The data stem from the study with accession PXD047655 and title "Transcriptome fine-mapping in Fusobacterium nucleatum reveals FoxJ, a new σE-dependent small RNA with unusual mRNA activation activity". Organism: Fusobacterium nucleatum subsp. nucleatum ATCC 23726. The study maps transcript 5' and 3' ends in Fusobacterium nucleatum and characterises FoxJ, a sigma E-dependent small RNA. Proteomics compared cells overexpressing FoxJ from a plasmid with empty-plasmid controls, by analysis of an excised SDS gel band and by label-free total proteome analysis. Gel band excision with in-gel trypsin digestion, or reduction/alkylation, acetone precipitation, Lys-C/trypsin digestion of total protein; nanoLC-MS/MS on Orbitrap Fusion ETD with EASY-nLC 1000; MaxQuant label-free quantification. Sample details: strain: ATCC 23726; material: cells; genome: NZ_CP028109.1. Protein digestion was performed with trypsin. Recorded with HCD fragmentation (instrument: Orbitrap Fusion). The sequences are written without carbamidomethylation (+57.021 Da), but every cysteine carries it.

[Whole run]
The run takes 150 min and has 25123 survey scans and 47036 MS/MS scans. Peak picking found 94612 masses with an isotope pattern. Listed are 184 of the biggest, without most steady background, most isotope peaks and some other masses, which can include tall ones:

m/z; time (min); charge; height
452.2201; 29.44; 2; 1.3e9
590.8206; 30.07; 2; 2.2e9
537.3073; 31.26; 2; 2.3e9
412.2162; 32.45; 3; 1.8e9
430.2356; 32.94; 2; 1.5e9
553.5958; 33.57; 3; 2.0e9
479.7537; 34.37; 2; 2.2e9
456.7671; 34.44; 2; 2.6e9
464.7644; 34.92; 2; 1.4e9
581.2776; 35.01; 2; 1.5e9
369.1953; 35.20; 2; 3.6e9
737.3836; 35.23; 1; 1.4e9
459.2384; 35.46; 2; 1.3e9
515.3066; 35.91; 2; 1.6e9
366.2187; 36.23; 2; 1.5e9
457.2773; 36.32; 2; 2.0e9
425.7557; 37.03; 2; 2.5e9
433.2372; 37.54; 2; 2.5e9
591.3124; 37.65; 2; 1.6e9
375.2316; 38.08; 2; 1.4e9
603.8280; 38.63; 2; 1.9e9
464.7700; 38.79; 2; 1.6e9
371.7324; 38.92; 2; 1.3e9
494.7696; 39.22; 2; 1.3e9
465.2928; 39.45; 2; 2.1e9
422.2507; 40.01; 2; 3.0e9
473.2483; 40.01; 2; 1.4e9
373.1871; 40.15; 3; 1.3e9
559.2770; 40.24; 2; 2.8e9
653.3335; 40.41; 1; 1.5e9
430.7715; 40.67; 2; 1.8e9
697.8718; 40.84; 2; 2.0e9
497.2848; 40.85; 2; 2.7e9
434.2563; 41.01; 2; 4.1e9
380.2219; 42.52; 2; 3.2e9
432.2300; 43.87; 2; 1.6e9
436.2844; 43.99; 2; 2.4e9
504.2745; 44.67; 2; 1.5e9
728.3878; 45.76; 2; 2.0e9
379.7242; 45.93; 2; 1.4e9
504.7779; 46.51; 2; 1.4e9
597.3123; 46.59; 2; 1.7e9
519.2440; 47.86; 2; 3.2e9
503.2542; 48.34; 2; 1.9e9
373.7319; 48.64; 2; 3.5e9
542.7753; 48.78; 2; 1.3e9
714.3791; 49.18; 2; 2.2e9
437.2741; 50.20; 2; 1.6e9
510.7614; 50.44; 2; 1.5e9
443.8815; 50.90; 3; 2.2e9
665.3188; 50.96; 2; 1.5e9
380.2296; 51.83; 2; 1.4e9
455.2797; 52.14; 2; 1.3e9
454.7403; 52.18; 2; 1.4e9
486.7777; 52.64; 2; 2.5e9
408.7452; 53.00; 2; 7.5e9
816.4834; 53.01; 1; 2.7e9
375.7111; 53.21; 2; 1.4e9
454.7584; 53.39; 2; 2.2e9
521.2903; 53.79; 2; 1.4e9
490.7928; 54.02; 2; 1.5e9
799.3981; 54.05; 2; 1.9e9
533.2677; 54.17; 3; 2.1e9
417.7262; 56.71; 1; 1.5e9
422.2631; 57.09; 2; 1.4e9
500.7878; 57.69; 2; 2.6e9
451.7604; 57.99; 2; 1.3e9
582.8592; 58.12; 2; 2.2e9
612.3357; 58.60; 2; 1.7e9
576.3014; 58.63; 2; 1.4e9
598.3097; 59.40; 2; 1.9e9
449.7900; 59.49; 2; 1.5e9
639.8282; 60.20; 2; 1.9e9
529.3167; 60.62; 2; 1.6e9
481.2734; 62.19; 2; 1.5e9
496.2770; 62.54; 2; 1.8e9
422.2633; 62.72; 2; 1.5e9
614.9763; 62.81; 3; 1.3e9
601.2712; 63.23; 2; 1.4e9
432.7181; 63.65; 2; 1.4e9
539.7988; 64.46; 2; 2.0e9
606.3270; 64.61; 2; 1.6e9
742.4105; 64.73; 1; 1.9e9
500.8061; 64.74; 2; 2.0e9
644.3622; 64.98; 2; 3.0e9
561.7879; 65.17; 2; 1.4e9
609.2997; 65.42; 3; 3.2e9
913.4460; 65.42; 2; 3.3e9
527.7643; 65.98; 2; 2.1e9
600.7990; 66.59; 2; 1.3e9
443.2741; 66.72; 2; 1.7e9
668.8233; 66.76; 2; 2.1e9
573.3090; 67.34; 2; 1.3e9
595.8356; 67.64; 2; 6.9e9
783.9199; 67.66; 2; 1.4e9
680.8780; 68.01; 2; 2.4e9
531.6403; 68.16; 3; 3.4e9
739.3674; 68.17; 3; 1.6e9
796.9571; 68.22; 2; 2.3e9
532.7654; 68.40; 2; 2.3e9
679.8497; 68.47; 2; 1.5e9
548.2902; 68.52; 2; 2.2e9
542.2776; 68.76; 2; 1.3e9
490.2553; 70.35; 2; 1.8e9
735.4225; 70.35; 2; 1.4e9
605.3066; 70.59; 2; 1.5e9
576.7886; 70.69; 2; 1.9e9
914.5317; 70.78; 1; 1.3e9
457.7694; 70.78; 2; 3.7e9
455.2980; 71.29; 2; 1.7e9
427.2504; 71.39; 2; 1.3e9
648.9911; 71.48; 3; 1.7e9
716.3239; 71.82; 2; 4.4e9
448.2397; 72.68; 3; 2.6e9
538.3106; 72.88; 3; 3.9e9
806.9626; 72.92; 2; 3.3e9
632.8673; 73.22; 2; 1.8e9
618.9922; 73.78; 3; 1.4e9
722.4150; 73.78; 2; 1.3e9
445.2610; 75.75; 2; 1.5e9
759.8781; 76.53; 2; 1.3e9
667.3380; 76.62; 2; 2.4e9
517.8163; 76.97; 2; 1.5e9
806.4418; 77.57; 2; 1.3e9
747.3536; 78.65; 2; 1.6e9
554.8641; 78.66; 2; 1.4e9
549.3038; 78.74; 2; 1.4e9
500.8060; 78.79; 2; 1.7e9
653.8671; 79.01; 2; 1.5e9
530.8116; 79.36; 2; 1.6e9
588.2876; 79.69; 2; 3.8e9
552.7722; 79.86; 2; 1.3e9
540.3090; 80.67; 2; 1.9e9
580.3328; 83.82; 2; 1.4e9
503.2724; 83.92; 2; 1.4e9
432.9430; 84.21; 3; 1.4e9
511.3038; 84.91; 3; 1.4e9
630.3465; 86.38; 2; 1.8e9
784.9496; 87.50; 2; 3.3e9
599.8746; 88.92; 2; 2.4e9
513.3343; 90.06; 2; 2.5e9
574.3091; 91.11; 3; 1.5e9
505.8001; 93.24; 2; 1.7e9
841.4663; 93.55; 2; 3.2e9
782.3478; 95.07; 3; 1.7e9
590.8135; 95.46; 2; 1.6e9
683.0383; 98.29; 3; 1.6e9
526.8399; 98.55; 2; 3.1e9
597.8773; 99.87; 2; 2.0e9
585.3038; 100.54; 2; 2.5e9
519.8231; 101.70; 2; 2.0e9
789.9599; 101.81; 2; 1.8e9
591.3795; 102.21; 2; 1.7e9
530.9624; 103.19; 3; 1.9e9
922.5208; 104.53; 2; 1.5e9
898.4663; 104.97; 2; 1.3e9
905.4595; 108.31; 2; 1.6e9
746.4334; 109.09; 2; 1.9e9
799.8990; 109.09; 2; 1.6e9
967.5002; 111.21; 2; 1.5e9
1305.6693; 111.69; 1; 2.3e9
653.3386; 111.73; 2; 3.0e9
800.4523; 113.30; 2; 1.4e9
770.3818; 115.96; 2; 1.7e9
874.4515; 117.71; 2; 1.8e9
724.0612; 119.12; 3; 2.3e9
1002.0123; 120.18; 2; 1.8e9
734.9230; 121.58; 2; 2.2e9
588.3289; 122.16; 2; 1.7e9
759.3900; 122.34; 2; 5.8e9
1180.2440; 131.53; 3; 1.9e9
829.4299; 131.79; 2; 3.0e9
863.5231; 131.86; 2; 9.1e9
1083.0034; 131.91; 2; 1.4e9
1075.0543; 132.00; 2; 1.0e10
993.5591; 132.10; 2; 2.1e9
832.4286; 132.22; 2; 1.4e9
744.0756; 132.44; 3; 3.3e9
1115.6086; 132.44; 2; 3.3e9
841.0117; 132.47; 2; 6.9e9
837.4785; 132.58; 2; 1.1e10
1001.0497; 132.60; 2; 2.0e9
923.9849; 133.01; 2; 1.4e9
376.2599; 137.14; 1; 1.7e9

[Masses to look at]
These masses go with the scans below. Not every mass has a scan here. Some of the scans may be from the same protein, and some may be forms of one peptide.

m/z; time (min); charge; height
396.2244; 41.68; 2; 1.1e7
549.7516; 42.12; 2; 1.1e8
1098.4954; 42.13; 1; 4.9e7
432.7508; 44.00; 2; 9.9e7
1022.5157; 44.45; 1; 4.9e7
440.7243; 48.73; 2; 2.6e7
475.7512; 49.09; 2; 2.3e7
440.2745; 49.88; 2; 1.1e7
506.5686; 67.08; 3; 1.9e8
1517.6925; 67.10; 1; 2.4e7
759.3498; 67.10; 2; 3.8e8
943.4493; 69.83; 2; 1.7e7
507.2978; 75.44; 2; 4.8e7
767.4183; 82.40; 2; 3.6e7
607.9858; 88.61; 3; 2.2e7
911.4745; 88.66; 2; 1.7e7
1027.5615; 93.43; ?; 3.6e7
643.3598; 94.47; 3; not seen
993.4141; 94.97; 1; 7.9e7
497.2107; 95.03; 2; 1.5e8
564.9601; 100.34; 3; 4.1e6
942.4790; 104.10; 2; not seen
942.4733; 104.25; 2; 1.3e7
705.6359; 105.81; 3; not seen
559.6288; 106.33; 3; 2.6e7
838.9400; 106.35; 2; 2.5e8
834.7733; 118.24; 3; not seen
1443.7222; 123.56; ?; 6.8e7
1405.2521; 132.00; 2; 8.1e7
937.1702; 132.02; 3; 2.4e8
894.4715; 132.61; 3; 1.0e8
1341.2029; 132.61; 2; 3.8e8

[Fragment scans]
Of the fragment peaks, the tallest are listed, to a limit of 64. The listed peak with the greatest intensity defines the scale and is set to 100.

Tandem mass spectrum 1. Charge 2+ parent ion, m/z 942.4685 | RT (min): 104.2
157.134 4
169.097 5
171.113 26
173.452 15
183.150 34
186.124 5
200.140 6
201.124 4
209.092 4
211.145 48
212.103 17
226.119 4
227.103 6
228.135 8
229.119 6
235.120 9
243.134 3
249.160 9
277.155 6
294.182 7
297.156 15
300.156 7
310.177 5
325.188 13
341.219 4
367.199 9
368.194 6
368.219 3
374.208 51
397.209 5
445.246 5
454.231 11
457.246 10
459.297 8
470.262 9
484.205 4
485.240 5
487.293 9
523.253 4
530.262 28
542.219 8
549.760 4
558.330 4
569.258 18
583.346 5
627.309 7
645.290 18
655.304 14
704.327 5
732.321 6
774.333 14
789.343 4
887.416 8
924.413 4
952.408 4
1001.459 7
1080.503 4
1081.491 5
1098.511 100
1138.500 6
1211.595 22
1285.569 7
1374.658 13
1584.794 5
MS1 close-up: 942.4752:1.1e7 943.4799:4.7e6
Fragment assignments: {"b2": 171.113, "b3": 300.156, "y2": 310.177, "internal-LPN": 325.188, "y3": 367.199, "internal-PLY": 374.208, "b4": 397.209, "internal-PNIE": 454.231, "internal-PLYL": 487.293, "y4": 530.262, "y9^2": 549.760, "internal-PNIED": 569.258, "y5": 645.290, "internal-PNIEDY": 732.321, "y6": 774.333, "y7": 887.416, "y8": 1001.459, "y9-H2O": 1080.503, "y9-NH3": 1081.491, "y9": 1098.511, "y10": 1211.595, "y11": 1374.658, "y13": 1584.794}
Candidates, best first:
1. AVEPLYLPNIEDYGYK (90%)
Source protein: dihydrofolate reductase (HMPREF0397_0392, D5RB07)

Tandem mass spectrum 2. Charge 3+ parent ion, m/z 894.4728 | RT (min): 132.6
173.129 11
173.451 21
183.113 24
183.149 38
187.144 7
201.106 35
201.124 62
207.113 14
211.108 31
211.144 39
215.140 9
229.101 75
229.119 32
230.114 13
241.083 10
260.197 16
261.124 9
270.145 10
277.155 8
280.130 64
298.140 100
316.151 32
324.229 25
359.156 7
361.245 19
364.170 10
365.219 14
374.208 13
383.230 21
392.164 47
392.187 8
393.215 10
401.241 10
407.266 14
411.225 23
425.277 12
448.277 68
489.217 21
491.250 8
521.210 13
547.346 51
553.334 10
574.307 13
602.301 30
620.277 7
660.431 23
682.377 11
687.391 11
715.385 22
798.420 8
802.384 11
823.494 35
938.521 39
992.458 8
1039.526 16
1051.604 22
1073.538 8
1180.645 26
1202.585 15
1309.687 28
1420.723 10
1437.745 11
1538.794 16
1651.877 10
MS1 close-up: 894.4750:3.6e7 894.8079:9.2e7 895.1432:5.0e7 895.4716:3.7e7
Fragment assignments: {"internal-IP-CO": 183.149, "internal-LT-CO": 187.144, "internal-PM-CO": 201.106, "a2": 201.124, "b2-H2O": 211.108, "internal-IP": 211.144, "internal-LT": 215.140, "internal-PM": 229.101, "b2": 229.119, "internal-TQ": 230.114, "y2": 260.197, "internal-YP": 261.124, "internal-YI": 277.155, "b3-H2O": 298.140, "b3": 316.151, "internal-PIL": 324.229, "internal-TQE": 359.156, "y3": 361.245, "internal-YPI": 374.208, "internal-PMY": 392.164, "internal-IVST": 401.241, "b4-H2O": 411.225, "internal-PILT": 425.277, "y4": 448.277, "internal-PMYP": 489.217, "internal-DYIV": 491.250, "y5": 547.346, "internal-PILTQ": 553.334, "internal-PMYPI": 602.301, "y6": 660.431, "internal-PILTQE": 682.377, "internal-PMYPIL": 715.385, "b7-H2O": 802.384, "y7": 823.494, "y8": 938.521, "y9": 1051.604, "y10": 1180.645, "y11": 1309.687, "y12-NH3": 1420.723, "y12": 1437.745, "y13": 1538.794, "y14": 1651.877}
Candidates, best first:
1. EVSIPMYPILTQEELDYIVSTIK (99%)
Source protein: UDP-4-keto-6-deoxy-N-acetylglucosamine 4-aminotransferase (pseC, D5RFF7)

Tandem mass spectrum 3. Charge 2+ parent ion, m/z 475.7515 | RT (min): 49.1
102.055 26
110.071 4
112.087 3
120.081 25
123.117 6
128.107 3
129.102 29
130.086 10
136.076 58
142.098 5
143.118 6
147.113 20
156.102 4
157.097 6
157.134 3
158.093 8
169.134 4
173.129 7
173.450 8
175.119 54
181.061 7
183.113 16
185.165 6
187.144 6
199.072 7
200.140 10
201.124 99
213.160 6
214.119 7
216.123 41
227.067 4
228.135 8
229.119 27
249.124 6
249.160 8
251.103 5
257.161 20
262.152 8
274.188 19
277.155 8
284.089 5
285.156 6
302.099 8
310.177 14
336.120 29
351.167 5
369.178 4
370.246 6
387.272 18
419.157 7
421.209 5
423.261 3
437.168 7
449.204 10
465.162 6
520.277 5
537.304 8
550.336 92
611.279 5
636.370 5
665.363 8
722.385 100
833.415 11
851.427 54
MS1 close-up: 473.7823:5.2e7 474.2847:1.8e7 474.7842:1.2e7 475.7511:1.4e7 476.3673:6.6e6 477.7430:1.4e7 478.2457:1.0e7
Fragment assignments: {"E immonium": 102.055, "R-NH3 immonium": 112.087, "Y immonium": 136.076, "y1-NH3": 158.093, "y1": 175.119, "internal-IV-CO": 185.165, "a2": 201.124, "internal-IV": 213.160, "b2": 229.119, "internal-YI-CO": 249.160, "y2-NH3": 257.161, "y2": 274.188, "internal-YI": 277.155, "internal-EGD-H2O": 284.089, "internal-EGD": 302.099, "internal-GDY": 336.120, "y3-NH3": 370.246, "y3": 387.272, "internal-GDYI": 449.204, "internal-EGDY": 465.162, "y4": 550.336, "y5": 665.363, "y6": 722.385, "y7-H2O": 833.415, "y7": 851.427}
Candidates, best first:
1. VEGDYIVR (99%)
Source protein: tRNA-2-methylthio-N(6)-dimethylallyladenosine synthase (miaB, Q8RG43)

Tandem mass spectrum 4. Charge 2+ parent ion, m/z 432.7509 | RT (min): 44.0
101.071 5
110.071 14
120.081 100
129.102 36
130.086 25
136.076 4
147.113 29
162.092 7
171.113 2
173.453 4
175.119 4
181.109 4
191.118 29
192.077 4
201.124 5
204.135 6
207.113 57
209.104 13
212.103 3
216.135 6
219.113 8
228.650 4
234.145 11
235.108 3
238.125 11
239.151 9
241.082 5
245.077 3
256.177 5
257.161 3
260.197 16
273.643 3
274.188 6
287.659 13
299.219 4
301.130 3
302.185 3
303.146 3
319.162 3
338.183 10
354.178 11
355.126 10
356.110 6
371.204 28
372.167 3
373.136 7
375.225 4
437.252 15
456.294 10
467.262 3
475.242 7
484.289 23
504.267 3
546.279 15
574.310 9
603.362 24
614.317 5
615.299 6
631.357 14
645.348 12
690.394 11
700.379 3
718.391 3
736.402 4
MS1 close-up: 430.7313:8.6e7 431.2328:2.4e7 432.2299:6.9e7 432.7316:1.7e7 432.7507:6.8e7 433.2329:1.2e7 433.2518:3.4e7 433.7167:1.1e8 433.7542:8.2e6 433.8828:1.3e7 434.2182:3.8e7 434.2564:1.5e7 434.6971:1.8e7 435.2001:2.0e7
Fragment assignments: {"F immonium": 120.081, "y1-H2O": 129.102, "y1-NH3": 130.086, "y1": 147.113, "y2-H2O": 216.135, "y2": 234.145, "b2-NH3": 239.151, "b2": 256.177, "b3-NH3": 354.178, "b3": 371.204, "a4": 456.294, "b4-NH3": 467.262, "b4": 484.289, "a5": 603.362, "b5": 631.357, "a6": 690.394, "b6-H2O": 700.379, "b6": 718.391}
Candidates, best first:
1. VRDLFSK (70%)
Source protein: ATP-dependent zinc metalloprotease FtsH (hflB, D5RDE4), if the peptide is right

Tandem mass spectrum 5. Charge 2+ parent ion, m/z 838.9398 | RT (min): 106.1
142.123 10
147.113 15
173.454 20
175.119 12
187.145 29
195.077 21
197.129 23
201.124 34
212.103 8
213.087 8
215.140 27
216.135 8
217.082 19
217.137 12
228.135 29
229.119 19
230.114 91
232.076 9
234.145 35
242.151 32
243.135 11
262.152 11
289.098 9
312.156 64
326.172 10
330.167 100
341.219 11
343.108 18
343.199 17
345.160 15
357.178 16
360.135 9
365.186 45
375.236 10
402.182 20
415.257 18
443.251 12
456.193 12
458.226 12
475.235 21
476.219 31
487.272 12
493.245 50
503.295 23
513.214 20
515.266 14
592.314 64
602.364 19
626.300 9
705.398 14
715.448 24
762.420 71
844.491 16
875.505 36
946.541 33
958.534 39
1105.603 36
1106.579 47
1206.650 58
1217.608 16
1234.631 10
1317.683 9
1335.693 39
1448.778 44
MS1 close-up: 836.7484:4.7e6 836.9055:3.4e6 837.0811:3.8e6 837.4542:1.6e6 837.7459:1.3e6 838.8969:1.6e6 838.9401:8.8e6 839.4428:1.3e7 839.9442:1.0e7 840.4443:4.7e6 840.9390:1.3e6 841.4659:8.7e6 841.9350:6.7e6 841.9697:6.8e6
Fragment assignments: {"y1": 147.113, "a2": 187.145, "b2-H2O": 197.129, "internal-DL-CO": 201.124, "b2": 215.140, "y2-H2O": 216.135, "internal-TD": 217.082, "internal-VQ": 228.135, "internal-DL": 229.119, "internal-CA": 232.076, "y2": 234.145, "internal-LQ": 242.151, "internal-QC": 289.098, "b3-H2O": 312.156, "b3": 330.167, "internal-IVQ": 341.219, "internal-CAL": 345.160, "internal-DLQ": 357.178, "internal-QCA": 360.135, "y3": 365.186, "internal-LQC": 402.182, "a4": 415.257, "b4": 443.251, "internal-TDLQ": 458.226, "y4-H2O": 475.235, "y4-NH3": 476.219, "y4": 493.245, "y5": 592.314, "y6": 705.398, "y7": 762.420, "y8": 875.505, "y9": 946.541, "y10": 1106.579, "y11-NH3": 1217.608, "y11": 1234.631}
Candidates, best first:
1. ITDLQCALGIVQMSK (99%)
Source protein: UDP-4-keto-6-deoxy-N-acetylglucosamine 4-aminotransferase (pseC, D5RFF7)

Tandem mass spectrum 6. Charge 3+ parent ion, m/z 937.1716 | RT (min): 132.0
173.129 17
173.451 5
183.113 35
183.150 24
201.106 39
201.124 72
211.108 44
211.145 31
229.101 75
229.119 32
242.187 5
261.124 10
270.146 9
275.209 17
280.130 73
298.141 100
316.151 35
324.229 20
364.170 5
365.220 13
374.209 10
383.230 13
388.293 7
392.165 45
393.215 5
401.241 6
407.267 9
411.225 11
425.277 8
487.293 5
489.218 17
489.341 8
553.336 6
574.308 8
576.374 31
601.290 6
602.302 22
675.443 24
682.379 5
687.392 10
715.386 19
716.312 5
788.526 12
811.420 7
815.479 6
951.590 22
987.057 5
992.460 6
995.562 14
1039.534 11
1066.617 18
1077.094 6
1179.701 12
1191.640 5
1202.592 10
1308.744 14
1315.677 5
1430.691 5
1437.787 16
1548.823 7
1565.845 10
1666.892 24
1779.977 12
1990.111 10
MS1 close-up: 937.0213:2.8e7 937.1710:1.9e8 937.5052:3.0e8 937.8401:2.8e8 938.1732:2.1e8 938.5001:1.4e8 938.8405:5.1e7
Relative to scan 2, this peptide measures about 128.10 Da heavier. The peaks in common include scan 2's b2 and b3. Shifted by that mass: that scan's y2 to 388.293 (y3 here), y3 to 489.341 (y4 here), y4 to 576.374 (y5 here), y5 to 675.443 (y6 here), y6 to 788.526 (y7 here).
Fragment assignments: {"internal-IP-CO": 183.150, "internal-PM-CO": 201.106, "a2": 201.124, "b2-H2O": 211.108, "internal-IP": 211.145, "internal-PM": 229.101, "b2": 229.119, "internal-IK": 242.187, "internal-YP": 261.124, "y2": 275.209, "b3-H2O": 298.141, "b3": 316.151, "internal-PIL": 324.229, "internal-YPI": 374.209, "y3": 388.293, "internal-PMY": 392.165, "internal-IVST": 401.241, "b4-H2O": 411.225, "internal-PILT": 425.277, "internal-YPIL": 487.293, "internal-PMYP": 489.218, "y4": 489.341, "internal-PILTQ": 553.336, "y5": 576.374, "internal-PMYPI": 602.302, "y6": 675.443, "internal-PILTQE": 682.379, "internal-PMYPIL": 715.386, "y7": 788.526, "y8": 951.590, "y17-NH3^2": 987.057, "y17^2": 995.562, "y9": 1066.617, "y18^2": 1077.094, "y10": 1179.701, "y11": 1308.744, "y12": 1437.787, "y13-NH3": 1548.823, "y13": 1565.845, "y14": 1666.892, "y15": 1779.977, "y17": 1990.111}
Candidates, best first:
1. EVSIPMYPILTQEELDYIVSTIKK (99%)
Source protein: UDP-4-keto-6-deoxy-N-acetylglucosamine 4-aminotransferase (pseC, D5RFF7)

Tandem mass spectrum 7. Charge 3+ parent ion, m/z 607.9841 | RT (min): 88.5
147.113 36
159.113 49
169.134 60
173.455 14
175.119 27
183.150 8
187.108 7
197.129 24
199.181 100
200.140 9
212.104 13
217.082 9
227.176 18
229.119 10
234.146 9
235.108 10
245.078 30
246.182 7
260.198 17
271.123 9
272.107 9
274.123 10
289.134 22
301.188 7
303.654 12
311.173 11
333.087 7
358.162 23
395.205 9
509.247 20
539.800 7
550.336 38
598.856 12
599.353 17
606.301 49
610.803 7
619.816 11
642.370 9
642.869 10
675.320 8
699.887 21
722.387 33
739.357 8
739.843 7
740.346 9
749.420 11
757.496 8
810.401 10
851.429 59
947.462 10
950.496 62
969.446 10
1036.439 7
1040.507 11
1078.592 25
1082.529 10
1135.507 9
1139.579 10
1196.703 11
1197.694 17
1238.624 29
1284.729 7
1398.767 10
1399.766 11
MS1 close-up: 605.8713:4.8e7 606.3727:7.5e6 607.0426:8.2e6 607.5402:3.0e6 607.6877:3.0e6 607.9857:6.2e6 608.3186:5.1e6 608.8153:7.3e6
Against scan 3, the neutral mass is about 871.44 Da heavier. Recurring here: scan 3's y1, y4, y6 and y7.
Fragment assignments: {"y1": 175.119, "a2": 199.181, "b2": 227.176, "internal-LDE": 358.162, "y9^2": 539.800, "y4": 550.336, "y10^2": 619.816, "y6": 722.387, "y7": 851.429, "y8": 950.496, "y9": 1078.592, "b10-H2O": 1139.579, "y10": 1238.624}
Candidates, best first:
1. LLDEICKVEGDYIVR (99%)
Source protein: tRNA-2-methylthio-N(6)-dimethylallyladenosine synthase (miaB, Q8RG43)

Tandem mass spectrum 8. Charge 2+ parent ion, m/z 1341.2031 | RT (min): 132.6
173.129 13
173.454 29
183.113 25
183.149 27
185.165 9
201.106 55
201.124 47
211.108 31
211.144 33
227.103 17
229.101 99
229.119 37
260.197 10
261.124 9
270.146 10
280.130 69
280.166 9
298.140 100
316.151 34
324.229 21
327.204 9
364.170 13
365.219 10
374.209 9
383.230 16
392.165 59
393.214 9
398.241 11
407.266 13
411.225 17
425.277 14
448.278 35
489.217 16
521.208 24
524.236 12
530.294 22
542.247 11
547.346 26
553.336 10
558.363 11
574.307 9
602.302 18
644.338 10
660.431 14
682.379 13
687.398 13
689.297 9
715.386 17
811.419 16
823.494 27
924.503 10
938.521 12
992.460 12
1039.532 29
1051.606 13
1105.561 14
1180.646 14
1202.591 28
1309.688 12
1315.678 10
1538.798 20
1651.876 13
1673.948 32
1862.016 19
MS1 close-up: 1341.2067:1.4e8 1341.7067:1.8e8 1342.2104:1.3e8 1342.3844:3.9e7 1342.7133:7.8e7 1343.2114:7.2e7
The same neutral mass as scan 2, in a different charge state and at about the same time. The peaks in common include that scan's y6, y7, y8, y9, y10, y11, y13 and y14.
Fragment assignments: {"a2": 201.124, "b2-H2O": 211.108, "b2": 229.119, "y2": 260.197, "b3-H2O": 298.140, "b3": 316.151, "internal-PIL": 324.229, "internal-YPI": 374.209, "internal-PMY": 392.165, "b4-H2O": 411.225, "internal-PILT": 425.277, "y4": 448.278, "internal-PMYP": 489.217, "y5": 547.346, "internal-PILTQ": 553.336, "internal-PMYPI": 602.302, "y6": 660.431, "internal-PILTQE": 682.379, "internal-PMYPIL": 715.386, "y7": 823.494, "y8": 938.521, "y9": 1051.606, "y10": 1180.646, "y11": 1309.688, "y13": 1538.798, "y14": 1651.876, "y16": 1862.016}
Candidates, best first:
1. EVSIPMYPILTQEELDYIVSTIK (99%)
Source protein: UDP-4-keto-6-deoxy-N-acetylglucosamine 4-aminotransferase (pseC, D5RFF7)

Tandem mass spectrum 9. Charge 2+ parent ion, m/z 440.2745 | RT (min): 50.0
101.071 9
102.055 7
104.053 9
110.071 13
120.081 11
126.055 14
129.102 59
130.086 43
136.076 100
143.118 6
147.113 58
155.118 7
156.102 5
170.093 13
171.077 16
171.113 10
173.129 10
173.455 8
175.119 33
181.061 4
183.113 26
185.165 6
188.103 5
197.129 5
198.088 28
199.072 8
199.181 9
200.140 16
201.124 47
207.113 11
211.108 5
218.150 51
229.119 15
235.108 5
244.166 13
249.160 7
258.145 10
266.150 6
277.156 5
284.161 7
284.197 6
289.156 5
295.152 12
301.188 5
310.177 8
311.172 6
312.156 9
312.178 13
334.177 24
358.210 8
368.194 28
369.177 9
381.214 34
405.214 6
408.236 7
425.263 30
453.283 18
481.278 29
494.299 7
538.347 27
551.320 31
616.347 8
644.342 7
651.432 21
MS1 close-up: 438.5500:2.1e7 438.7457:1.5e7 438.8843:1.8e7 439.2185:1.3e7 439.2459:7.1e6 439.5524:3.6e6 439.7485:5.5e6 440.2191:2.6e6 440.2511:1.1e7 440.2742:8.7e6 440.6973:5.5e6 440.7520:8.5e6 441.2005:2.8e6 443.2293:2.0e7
Fragment assignments: {"a1": 102.055, "H immonium": 110.071, "y1": 175.119, "a2": 201.124, "b2-H2O": 211.108, "b2": 229.119, "y2-NH3": 295.152, "y2": 312.178, "y3-NH3": 408.236, "y3": 425.263, "y4": 538.347, "y5": 651.432}
Candidates, best first:
1. EVIILHR (99%)
Source protein: dihydrofolate reductase (HMPREF0397_0392, D5RB07)

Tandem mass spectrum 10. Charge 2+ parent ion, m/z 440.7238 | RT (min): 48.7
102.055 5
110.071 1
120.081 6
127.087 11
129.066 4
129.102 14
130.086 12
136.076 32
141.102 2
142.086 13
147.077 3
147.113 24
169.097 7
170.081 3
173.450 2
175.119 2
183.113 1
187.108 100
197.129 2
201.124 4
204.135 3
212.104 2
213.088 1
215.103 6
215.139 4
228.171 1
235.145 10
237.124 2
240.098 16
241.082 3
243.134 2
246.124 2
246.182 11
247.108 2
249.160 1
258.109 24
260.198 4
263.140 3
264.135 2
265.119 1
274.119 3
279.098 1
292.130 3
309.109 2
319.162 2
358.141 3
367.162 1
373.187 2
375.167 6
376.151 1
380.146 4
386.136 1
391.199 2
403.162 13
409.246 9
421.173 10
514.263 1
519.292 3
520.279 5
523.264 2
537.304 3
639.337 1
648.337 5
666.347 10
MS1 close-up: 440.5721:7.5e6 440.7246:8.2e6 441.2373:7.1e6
Fragment assignments: {"E immonium": 102.055, "y1-H2O": 129.102, "y1-NH3": 130.086, "Y immonium": 136.076, "y1": 147.113, "a2": 187.108, "b2": 215.103, "y2-H2O": 228.171, "internal-YV-CO": 235.145, "internal-EQ-H2O": 240.098, "y2": 246.182, "internal-EQ": 258.109, "internal-YV": 263.140, "internal-QY-CO": 264.135, "internal-QY": 292.130, "internal-QYV": 391.199, "internal-EQY-H2O": 403.162, "y3": 409.246, "internal-EQY": 421.173, "y4-H2O": 519.292, "y4-NH3": 520.279, "y4": 537.304, "y5-H2O": 648.337, "y5": 666.347}
Candidates, best first:
1. DVEQYVK (99%)
Source protein: tRNA-2-methylthio-N(6)-dimethylallyladenosine synthase (miaB, Q8RG43)

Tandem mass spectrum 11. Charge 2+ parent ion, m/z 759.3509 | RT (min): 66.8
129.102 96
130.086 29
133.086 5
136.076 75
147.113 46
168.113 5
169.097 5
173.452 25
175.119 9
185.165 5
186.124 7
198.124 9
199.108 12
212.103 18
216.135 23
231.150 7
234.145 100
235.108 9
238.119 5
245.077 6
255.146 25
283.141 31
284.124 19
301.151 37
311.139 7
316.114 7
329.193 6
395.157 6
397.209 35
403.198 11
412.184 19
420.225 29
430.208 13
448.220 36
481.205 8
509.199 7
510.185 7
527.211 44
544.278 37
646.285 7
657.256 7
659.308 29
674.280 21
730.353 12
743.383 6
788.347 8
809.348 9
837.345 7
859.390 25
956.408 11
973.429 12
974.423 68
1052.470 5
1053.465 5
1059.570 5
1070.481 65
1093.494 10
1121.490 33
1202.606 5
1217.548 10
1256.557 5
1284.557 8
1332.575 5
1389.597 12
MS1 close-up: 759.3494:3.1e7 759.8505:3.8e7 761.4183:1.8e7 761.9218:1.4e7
Fragment assignments: {"y1-H2O": 129.102, "y1-NH3": 130.086, "Y immonium": 136.076, "y1": 147.113, "b2-H2O": 168.113, "b2-NH3": 169.097, "b2": 186.124, "internal-PN": 212.103, "y2-H2O": 216.135, "y2": 234.145, "internal-ED": 245.077, "b3-H2O": 283.141, "b3-NH3": 284.124, "b3": 301.151, "internal-FY": 311.139, "internal-AED": 316.114, "y3": 397.209, "internal-PNAE": 412.184, "a4": 420.225, "internal-FPNA": 430.208, "b4": 448.220, "internal-PNAED": 527.211, "y4": 544.278, "internal-PNAEDF": 674.280, "b7": 730.353, "y6": 788.347, "b8": 859.390, "b9-H2O": 956.408, "y8": 973.429, "b9": 974.423, "y9-H2O": 1052.470, "y9-H2O+i": 1053.465, "y9": 1070.481, "a10": 1093.494, "b10": 1121.490, "y10": 1217.548, "a11": 1256.557, "b11": 1284.557, "y11": 1332.575, "y12": 1389.597}
Candidates, best first:
1. KGDFPNAEDFYSK (99%)
Source protein: UDP-4-keto-6-deoxy-N-acetylglucosamine 4-aminotransferase (pseC, D5RFF7)

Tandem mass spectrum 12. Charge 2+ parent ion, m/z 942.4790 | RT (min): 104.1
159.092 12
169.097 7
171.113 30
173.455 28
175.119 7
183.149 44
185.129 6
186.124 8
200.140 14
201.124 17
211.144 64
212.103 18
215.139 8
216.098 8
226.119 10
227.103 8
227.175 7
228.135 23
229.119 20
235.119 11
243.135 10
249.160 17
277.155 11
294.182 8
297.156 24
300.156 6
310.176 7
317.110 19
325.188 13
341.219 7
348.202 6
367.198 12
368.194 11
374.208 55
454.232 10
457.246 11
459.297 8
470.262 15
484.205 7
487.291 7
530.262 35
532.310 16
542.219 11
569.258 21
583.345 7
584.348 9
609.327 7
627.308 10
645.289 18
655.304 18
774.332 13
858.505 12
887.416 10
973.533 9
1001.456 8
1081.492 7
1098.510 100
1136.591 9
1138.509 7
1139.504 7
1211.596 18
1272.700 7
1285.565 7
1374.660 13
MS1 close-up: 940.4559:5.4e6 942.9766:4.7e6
Same precursor as scan 1 and at about the same time. Recurring here: scan 1's y4, y5, y6, y7, y8, y9, y10 and y11.
Fragment assignments: {"b2": 171.113, "b3": 300.156, "y2": 310.176, "internal-LPN": 325.188, "y3": 367.198, "internal-PLY": 374.208, "internal-PNIE": 454.232, "internal-PLYL": 487.291, "y4": 530.262, "internal-PNIED": 569.258, "internal-PLYLP": 584.348, "y5": 645.289, "y6": 774.332, "y7": 887.416, "y8": 1001.456, "y9-NH3": 1081.492, "y9": 1098.510, "y10": 1211.596, "y11": 1374.660}
Candidates, best first:
1. AVEPLYLPNIEDYGYK (99%)
Source protein: dihydrofolate reductase (HMPREF0397_0392, D5RB07)

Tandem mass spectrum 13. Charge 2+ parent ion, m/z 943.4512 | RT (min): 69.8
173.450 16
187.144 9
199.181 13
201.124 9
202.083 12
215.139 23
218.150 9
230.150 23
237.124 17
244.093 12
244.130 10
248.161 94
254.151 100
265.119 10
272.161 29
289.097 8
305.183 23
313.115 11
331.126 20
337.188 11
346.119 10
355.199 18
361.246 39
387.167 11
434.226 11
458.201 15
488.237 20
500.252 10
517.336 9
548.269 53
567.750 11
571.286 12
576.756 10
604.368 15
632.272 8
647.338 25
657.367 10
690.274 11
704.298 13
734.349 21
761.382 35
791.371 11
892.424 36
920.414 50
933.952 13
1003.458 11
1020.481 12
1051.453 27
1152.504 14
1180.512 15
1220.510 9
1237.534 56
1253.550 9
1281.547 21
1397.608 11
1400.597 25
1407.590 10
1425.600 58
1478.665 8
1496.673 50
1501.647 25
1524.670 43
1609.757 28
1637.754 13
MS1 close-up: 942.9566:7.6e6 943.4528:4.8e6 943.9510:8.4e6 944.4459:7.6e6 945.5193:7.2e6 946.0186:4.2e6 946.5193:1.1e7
Fragment assignments: {"y2-NH3": 201.124, "y2": 218.150, "b3-H2O": 254.151, "b3": 272.161, "y3": 305.183, "internal-NES-H2O": 313.115, "internal-NES": 331.126, "internal-GCQ": 346.119, "y4": 434.226, "y5": 548.269, "y6": 647.338, "y7": 761.382, "y8": 892.424, "y9-NH3": 1003.458, "y9": 1020.481, "y10": 1180.512, "y11-NH3": 1220.510, "y11": 1237.534, "y12": 1400.597, "y13": 1501.647}
Candidates, best first:
1. ASIITYGCQMNVNESAK (90%)
Source protein: tRNA-2-methylthio-N(6)-dimethylallyladenosine synthase (miaB, Q8RG43)
Likely interfering peptide: EGRDLYGEMTESGVITK (2+, m/z 942.96): y2 248.161, y3 361.246, b4 458.201, y5 517.336, b5 571.286, y6 604.368, b6 734.349, b7 791.371, b8 920.414, b9 1051.453, b10 1152.504, b11 1281.547, b13 1425.600, b14 1524.670, b15 1637.754

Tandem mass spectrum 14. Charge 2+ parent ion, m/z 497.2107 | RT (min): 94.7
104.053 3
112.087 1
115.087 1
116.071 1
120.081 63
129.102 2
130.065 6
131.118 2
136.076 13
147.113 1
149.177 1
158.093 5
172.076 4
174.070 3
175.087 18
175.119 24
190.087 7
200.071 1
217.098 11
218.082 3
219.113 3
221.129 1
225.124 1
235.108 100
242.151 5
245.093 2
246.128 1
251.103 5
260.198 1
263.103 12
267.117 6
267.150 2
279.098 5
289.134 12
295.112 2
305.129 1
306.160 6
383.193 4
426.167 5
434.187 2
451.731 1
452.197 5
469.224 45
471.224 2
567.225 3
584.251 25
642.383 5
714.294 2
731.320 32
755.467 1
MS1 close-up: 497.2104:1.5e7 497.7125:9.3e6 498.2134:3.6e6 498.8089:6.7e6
Fragment assignments: {"M immonium": 104.053, "R-NH3 immonium": 112.087, "F immonium": 120.081, "Y immonium": 136.076, "y1-NH3": 158.093, "y1": 175.119, "a2": 235.108, "b2-H2O": 245.093, "internal-DY-CO": 251.103, "b2": 263.103, "internal-YM-CO": 267.117, "internal-DY": 279.098, "y2-NH3": 289.134, "internal-YM": 295.112, "y2": 306.160, "internal-FDY": 426.167, "y3-NH3": 452.197, "y3": 469.224, "y4-NH3": 567.225, "y4": 584.251, "y5-NH3": 714.294, "y5": 731.320}
Candidates, best first:
1. DFFDYMR (99%)
Source protein: UDP-4-keto-6-deoxy-N-acetylglucosamine 4-aminotransferase (pseC, D5RFF7)

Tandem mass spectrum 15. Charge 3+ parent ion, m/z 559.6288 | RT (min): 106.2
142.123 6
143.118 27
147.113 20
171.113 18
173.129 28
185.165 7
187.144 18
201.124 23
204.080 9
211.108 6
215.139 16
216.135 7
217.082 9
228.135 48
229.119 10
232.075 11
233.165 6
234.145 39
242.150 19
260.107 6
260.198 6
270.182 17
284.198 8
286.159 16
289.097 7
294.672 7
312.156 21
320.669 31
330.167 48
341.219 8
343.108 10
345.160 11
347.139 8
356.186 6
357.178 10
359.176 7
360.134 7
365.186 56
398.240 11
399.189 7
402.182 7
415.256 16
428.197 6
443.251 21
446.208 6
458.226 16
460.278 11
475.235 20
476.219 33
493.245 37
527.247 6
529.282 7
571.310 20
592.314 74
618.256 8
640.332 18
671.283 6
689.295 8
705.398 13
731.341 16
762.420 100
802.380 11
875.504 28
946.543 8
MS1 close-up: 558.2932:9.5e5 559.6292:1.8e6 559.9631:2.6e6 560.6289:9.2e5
The same neutral mass as scan 5, in a different charge state and at about the same time. The peaks in common include that scan's y2, y3, y4, y5, y6, y7, y8 and y9.
Fragment assignments: {"internal-LG-CO": 143.118, "y1": 147.113, "internal-LG": 171.113, "a2": 187.144, "internal-DL-CO": 201.124, "internal-CA-CO": 204.080, "b2": 215.139, "y2-H2O": 216.135, "internal-TD": 217.082, "internal-VQ": 228.135, "internal-DL": 229.119, "internal-CA": 232.075, "y2": 234.145, "internal-LQ": 242.150, "internal-QM": 260.107, "internal-GIV": 270.182, "internal-LGI": 284.198, "internal-QC": 289.097, "b3-H2O": 312.156, "b3": 330.167, "internal-IVQ": 341.219, "internal-CAL": 345.160, "internal-QMS": 347.139, "internal-DLQ": 357.178, "internal-VQM": 359.176, "internal-QCA": 360.134, "y3": 365.186, "internal-GIVQ": 398.240, "internal-LQC": 402.182, "a4": 415.256, "b4": 443.251, "internal-VQMS": 446.208, "internal-TDLQ": 458.226, "y4-H2O": 475.235, "y4-NH3": 476.219, "y4": 493.245, "b5": 571.310, "y5": 592.314, "y6": 705.398, "b6": 731.341, "y7": 762.420, "b7": 802.380, "y8": 875.504, "y9": 946.543}
Candidates, best first:
1. ITDLQCALGIVQMSK (99%)
Source protein: UDP-4-keto-6-deoxy-N-acetylglucosamine 4-aminotransferase (pseC, D5RFF7)

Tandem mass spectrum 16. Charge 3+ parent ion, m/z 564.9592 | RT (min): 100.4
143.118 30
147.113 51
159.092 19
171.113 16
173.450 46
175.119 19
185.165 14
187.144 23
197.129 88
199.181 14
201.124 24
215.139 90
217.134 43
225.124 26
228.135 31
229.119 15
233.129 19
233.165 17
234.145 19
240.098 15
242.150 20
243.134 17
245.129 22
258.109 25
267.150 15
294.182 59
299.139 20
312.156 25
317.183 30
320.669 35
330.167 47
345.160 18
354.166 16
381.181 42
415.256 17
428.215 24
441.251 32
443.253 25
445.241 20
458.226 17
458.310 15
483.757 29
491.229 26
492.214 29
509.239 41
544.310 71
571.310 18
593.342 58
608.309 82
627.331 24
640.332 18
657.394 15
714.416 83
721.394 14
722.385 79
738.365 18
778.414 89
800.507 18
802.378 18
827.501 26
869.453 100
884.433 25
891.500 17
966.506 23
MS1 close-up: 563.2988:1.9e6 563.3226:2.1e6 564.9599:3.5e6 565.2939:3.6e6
Against scan 5, the neutral mass is about 15.99 Da heavier. Shared peaks include that scan's b2, b3, b4, y1 and y2. Shifted by that mass: that scan's y3 to 381.181, y4 to 509.239, y5 to 608.309, y6 to 721.394, y7 to 778.414.
Fragment assignments: {"y1": 147.113, "a2": 187.144, "b2-H2O": 197.129, "b2": 215.139, "y2": 234.145, "internal-ALG": 242.150, "b3-H2O": 312.156, "y3-CH4SO": 317.183, "b3": 330.167, "internal-CAL": 345.160, "y3": 381.181, "a4": 415.256, "b4": 443.253, "y4-CH4SO": 445.241, "internal-TDLQ": 458.226, "y4-H2O": 491.229, "y4-NH3": 492.214, "y4": 509.239, "y5-CH4SO": 544.310, "b5": 571.310, "y5": 608.309, "y6-CH4SO": 657.394, "y7-CH4SO": 714.416, "y6": 721.394, "y7": 778.414, "b7": 802.378, "y8-CH4SO": 827.501, "y8": 891.500}
Candidates, best first:
1. ITDLQCALGIVQM(ox)SK (99%)
Source protein: UDP-4-keto-6-deoxy-N-acetylglucosamine 4-aminotransferase (pseC, D5RFF7)

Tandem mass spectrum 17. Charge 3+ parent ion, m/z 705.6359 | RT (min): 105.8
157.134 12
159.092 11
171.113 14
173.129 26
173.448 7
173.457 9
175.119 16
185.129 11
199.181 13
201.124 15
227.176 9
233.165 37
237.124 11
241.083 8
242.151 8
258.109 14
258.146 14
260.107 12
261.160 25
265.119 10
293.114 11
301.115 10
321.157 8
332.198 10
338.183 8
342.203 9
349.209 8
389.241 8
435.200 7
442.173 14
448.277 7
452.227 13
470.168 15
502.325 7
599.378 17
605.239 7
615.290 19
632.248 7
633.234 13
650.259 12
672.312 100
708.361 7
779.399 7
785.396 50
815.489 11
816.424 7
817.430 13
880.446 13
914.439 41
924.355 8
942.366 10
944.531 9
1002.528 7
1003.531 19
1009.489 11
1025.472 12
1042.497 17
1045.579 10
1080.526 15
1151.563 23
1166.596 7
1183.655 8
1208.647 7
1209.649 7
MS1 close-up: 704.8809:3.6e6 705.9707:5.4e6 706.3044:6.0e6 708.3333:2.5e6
Fragment assignments: {"W immonium": 159.092, "internal-LG": 171.113, "y1": 175.119, "internal-QE": 258.109, "internal-MQ": 260.107, "internal-YE-CO": 265.119, "internal-YE": 293.114, "b3": 301.115, "y2-NH3": 321.157, "y2": 338.183, "y3-NH3": 435.200, "y3": 452.227, "b4-NH3": 470.168, "y4": 615.290, "b5-H2O": 632.248, "b5-NH3": 633.234, "b5": 650.259, "y5": 672.312, "y6": 785.396, "y7": 914.439, "b7-H2O": 924.355, "b7": 942.366, "y8-NH3": 1025.472, "y8": 1042.497}
Candidates, best first:
1. QGDWYYEMQELGYNYR (99%)
Source protein: UDP-4-keto-6-deoxy-N-acetylglucosamine 4-aminotransferase (pseC, D5RFF7)

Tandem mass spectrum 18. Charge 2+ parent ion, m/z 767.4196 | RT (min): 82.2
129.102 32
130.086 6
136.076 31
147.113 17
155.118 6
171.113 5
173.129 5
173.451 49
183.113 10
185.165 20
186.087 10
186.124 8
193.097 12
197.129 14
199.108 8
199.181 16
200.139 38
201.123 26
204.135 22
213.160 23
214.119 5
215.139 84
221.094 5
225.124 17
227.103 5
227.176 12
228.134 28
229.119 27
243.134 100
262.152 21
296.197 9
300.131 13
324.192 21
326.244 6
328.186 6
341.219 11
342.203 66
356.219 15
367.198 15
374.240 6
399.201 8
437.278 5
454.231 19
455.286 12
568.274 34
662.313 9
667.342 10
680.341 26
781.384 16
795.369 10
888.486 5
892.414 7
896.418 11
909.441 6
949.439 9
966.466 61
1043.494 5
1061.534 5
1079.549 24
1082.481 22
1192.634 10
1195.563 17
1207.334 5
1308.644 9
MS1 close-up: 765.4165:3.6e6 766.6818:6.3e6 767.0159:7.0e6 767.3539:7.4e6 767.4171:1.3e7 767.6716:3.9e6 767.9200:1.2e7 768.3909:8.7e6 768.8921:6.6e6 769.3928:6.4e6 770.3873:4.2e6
Fragment assignments: {"y1-H2O": 129.102, "y1-NH3": 130.086, "Y immonium": 136.076, "y1": 147.113, "internal-LG": 171.113, "internal-IV-CO": 185.165, "internal-GQ": 186.087, "y2-H2O": 186.124, "internal-YG-CO": 193.097, "internal-LL-CO": 199.181, "y2": 204.135, "internal-IV": 213.160, "internal-NV": 214.119, "a2": 215.139, "internal-YG": 221.094, "b2-H2O": 225.124, "internal-LL": 227.176, "b2": 243.134, "internal-GQN": 300.131, "b3-H2O": 324.192, "internal-IVL": 326.244, "b3": 342.203, "y3": 367.198, "internal-GQNV": 399.201, "b4-H2O": 437.278, "y4": 454.231, "b4": 455.286, "y5": 568.274, "y6": 667.342, "y7": 781.384, "y8-NH3": 892.414, "y8": 909.441, "y9-NH3": 949.439, "y9": 966.466, "y10-H2O": 1061.534, "y10": 1079.549, "y11": 1192.634}
Candidates, best first:
1. EIVLLGQNVNSYGK (99%)
Source protein: tRNA-2-methylthio-N(6)-dimethylallyladenosine synthase (miaB, Q8RG43)

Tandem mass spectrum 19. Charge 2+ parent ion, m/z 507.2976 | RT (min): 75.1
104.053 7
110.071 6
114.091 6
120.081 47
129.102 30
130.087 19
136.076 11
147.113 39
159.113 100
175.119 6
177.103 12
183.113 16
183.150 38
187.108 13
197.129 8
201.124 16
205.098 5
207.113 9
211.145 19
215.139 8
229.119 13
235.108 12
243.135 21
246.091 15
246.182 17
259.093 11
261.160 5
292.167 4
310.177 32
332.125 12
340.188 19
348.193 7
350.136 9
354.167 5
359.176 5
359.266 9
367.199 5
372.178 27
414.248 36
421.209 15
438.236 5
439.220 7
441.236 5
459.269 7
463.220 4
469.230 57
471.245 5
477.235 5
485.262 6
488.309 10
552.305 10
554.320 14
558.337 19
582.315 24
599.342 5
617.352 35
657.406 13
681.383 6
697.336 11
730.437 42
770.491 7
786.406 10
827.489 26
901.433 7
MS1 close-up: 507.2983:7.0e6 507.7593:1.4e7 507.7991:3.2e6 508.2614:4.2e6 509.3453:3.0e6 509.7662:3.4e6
Fragment assignments: {"y1-H2O": 129.102, "y1-NH3": 130.087, "y1": 147.113, "a2": 159.113, "b2": 187.108, "y2": 246.182, "internal-PLE": 340.188, "internal-LEE-H2O": 354.167, "y3": 359.266, "internal-LEE": 372.178, "y7^2": 414.248, "internal-PLEE": 469.230, "internal-EEIV": 471.245, "internal-LEEI": 485.262, "y4": 488.309, "internal-PLEEI": 582.315, "y5-H2O": 599.342, "y5": 617.352, "internal-PLEEIV": 681.383, "y6": 730.437, "y7": 827.489}
Candidates, best first:
1. SVPLEEIVK (99%)
Source protein: tRNA-2-methylthio-N(6)-dimethylallyladenosine synthase (miaB, Q8RG43)
Likely interfering peptide: LDSFLEYK (2+, m/z 507.76): b2 229.119, y2 310.177, y3 439.220, b4 463.220, y4 552.305, y6 786.406, y7 901.433

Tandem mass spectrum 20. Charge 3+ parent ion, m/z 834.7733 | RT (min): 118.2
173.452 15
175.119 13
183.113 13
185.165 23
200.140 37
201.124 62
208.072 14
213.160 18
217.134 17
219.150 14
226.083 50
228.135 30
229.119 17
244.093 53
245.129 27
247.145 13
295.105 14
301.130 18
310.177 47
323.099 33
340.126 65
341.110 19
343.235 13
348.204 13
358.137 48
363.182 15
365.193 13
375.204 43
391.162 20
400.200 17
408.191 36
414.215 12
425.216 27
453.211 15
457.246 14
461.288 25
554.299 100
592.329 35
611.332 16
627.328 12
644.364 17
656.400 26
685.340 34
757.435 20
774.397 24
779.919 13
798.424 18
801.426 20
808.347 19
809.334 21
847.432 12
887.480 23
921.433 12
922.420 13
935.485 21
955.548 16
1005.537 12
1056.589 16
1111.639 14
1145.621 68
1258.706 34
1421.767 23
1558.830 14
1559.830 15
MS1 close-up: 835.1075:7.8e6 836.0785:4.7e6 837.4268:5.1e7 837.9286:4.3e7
Fragment assignments: {"internal-NI-CO": 200.140, "internal-PF-CO": 217.134, "internal-FV-CO": 219.150, "b2-H2O": 226.083, "internal-NI": 228.135, "b2": 244.093, "internal-PF": 245.129, "internal-FV": 247.145, "internal-HY": 301.130, "y2": 310.177, "b3-H2O": 340.126, "b3-NH3": 341.110, "internal-PLH": 348.204, "b3": 358.137, "internal-QVH": 365.193, "internal-NIF": 375.204, "internal-VHY": 400.200, "internal-PFY": 408.191, "internal-HYI": 414.215, "b4-H2O": 453.211, "y3": 457.246, "internal-IPLH": 461.288, "y4": 554.299, "internal-PLHLM": 592.329, "y5": 685.340, "y12^2": 779.919, "y6": 798.424, "y7": 935.485, "y9": 1145.621, "y10": 1258.706, "y11": 1421.767, "y12": 1558.830, "y12+i": 1559.830}
Candidates, best first:
1. ENNIFVQVHYIPLHLMPFYK (99%)
Source protein: UDP-4-keto-6-deoxy-N-acetylglucosamine 4-aminotransferase (pseC, D5RFF7)

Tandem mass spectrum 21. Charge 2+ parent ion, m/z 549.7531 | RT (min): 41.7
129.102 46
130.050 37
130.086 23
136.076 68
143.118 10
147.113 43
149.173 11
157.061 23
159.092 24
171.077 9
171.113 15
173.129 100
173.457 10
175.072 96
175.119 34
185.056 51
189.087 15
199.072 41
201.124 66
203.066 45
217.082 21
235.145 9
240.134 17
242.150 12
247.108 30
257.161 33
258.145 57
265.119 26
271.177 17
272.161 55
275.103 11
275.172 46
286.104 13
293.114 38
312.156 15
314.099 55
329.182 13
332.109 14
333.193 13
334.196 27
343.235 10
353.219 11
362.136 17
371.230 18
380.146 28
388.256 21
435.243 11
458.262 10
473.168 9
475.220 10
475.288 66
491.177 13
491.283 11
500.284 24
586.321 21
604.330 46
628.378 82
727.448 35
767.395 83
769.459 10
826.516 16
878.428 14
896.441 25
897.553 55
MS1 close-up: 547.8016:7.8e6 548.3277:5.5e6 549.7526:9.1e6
Fragment assignments: {"y1-H2O": 129.102, "y1-NH3": 130.086, "Y immonium": 136.076, "y1": 147.113, "a2": 175.072, "b2-H2O": 185.056, "internal-SE-CO": 189.087, "internal-SE-H2O": 199.072, "b2": 203.066, "internal-SE": 217.082, "internal-LQ": 242.150, "y2-H2O": 257.161, "y2-NH3": 258.145, "internal-EY-CO": 265.119, "internal-EY-H2O": 275.103, "y2": 275.172, "internal-EY": 293.114, "b3-H2O": 314.099, "internal-SLQ": 329.182, "b3": 332.109, "internal-SEY-H2O": 362.136, "y3-NH3": 371.230, "internal-SEY": 380.146, "y3": 388.256, "y4-NH3": 458.262, "y4": 475.288, "y5-H2O": 586.321, "y5": 604.330, "y6": 767.395, "y7-H2O": 878.428, "y7": 896.441}
Candidates, best first:
1. DSEYESLQK (99%)
Source protein: UDP-4-keto-6-deoxy-N-acetylglucosamine 4-aminotransferase (pseC, D5RFF7)
Likely interfering peptide: TVAVVPVERK (2+, m/z 549.34): b2 201.124, b3 272.161, y5 628.378, y6 727.448, y7 826.516, y8 897.553

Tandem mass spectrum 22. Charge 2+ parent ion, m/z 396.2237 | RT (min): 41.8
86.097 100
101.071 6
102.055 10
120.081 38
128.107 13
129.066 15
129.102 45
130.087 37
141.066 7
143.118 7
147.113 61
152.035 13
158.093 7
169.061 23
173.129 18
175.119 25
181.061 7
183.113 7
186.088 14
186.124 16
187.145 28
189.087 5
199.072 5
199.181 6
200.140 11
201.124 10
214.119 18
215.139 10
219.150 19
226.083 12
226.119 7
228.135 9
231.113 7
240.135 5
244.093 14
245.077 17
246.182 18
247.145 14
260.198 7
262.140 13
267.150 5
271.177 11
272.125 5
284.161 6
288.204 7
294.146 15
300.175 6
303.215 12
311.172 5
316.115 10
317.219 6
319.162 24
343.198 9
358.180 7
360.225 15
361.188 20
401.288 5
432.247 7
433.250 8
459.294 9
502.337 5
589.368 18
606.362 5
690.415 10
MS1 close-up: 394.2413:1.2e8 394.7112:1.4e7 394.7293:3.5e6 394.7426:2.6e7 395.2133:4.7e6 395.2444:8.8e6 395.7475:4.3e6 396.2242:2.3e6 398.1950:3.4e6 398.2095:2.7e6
Fragment assignments: {"Q immonium": 101.071, "F immonium": 120.081, "y1-H2O": 129.102, "y1-NH3": 130.087, "y1": 147.113, "a2": 158.093, "b2-NH3": 169.061, "b2": 186.088, "y2": 246.182, "y3-NH3": 343.198, "y3": 360.225, "internal-FVN": 361.188, "y4": 459.294, "y5": 606.362}
Candidates, best first:
1. GQFVNVK (90%)
Source protein: a variant or close relative of tRNA-2-methylthio-N(6)-dimethylallyladenosine synthase (miaB, Q8RG43)
Likely interfering peptide: VTSTILR (2+, m/z 395.25): y1 175.119, b2 201.124, y2 288.204, y3 401.288, y4 502.337, y5 589.368, y6 690.415

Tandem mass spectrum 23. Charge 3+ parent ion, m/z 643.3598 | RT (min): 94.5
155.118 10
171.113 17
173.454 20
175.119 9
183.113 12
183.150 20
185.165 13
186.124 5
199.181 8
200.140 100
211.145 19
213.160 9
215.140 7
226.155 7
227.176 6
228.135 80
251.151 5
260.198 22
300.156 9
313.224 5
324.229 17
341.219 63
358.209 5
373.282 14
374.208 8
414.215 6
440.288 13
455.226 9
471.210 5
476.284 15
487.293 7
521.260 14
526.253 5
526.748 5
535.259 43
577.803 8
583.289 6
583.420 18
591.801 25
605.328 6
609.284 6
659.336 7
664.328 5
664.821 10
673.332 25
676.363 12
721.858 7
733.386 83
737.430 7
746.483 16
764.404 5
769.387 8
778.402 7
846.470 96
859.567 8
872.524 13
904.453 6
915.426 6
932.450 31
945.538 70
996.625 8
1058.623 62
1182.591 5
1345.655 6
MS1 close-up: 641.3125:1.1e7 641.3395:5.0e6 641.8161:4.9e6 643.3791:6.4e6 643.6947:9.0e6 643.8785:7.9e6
Fragment assignments: {"b2": 226.155, "y2": 260.198, "internal-PIL": 324.229, "y3": 373.282, "internal-LYP": 374.208, "internal-YHL": 414.215, "b4": 455.226, "internal-LYPI": 487.293, "b9-H2O^2": 526.253, "b9-NH3^2": 526.748, "b9^2": 535.259, "b10-NH3^2": 583.289, "y5": 583.420, "b10^2": 591.801, "b11-H2O^2": 664.328, "b11-NH3^2": 664.821, "b11^2": 673.332, "b12^2": 721.858, "y12^2": 737.430, "y6": 746.483, "b7": 769.387, "b13^2": 778.402, "y7": 859.567, "a8": 904.453, "b8-NH3": 915.426, "b8": 932.450, "y8": 996.625, "b10": 1182.591, "b11": 1345.655}
Candidates, best first:
1. KPNN(deam)LNSYHLYPILLK (70%)
2. KPN(deam)NLNSYHLYPILLK (25%)
Source protein: UDP-4-keto-6-deoxy-N-acetylglucosamine 4-aminotransferase (pseC, D5RFF7)

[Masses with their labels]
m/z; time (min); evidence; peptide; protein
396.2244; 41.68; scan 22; GQFVNVK; a variant or close relative of miaB
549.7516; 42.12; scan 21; DSEYESLQK; pseC
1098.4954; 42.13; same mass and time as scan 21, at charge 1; DSEYESLQK; pseC
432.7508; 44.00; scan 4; VRDLFSK (uncertain); hflB, if the peptide is right
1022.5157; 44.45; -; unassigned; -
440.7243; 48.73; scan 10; DVEQYVK; miaB
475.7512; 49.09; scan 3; VEGDYIVR; miaB
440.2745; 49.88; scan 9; EVIILHR; dihydrofolate reductase (D5RB07)
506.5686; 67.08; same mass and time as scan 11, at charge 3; KGDFPNAEDFYSK; pseC
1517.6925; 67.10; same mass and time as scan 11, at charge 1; KGDFPNAEDFYSK; pseC
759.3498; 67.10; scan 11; KGDFPNAEDFYSK; pseC
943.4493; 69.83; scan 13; ASIITYGCQMNVNESAK; miaB
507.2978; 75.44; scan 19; SVPLEEIVK; miaB
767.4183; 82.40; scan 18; EIVLLGQNVNSYGK; miaB
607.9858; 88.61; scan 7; LLDEICKVEGDYIVR; miaB
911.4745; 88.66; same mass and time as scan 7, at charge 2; LLDEICKVEGDYIVR; miaB
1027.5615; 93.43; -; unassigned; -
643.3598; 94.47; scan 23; KPNN(deam)LNSYHLYPILLK (site uncertain); pseC
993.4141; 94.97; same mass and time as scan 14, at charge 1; DFFDYMR; pseC
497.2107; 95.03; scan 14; DFFDYMR; pseC
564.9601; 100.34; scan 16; ITDLQCALGIVQM(ox)SK; pseC
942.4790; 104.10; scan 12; AVEPLYLPNIEDYGYK; dihydrofolate reductase (D5RB07)
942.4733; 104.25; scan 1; AVEPLYLPNIEDYGYK; dihydrofolate reductase (D5RB07)
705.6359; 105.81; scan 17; QGDWYYEMQELGYNYR; pseC
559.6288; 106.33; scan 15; ITDLQCALGIVQMSK; pseC
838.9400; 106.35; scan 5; ITDLQCALGIVQMSK; pseC
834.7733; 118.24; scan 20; ENNIFVQVHYIPLHLMPFYK; pseC
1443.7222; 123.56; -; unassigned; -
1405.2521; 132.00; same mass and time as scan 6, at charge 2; EVSIPMYPILTQEELDYIVSTIKK; pseC
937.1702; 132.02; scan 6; EVSIPMYPILTQEELDYIVSTIKK; pseC
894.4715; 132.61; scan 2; EVSIPMYPILTQEELDYIVSTIK; pseC
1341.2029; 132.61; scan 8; EVSIPMYPILTQEELDYIVSTIK; pseC

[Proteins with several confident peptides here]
- Scans 1, 9 and 12: 2 peptides of dihydrofolate reductase (HMPREF0397_0392, D5RB07). These scans cover residues 73-79 and 132-147 of its 165 residues.
- Scans 2, 5, 6, 8, 11, 14, 15, 16, 17, 20, 21 and 23: 9 peptides of UDP-4-keto-6-deoxy-N-acetylglucosamine 4-aminotransferase (pseC, D5RFF7). These scans cover residues 224-254, 293-317, 324-350 and 357-393 of its 400 residues.
- Scans 3, 7, 10, 13, 18, 19 and 22: 7 peptides of tRNA-2-methylthio-N(6)-dimethylallyladenosine synthase (miaB, Q8RG43) or of its close relatives.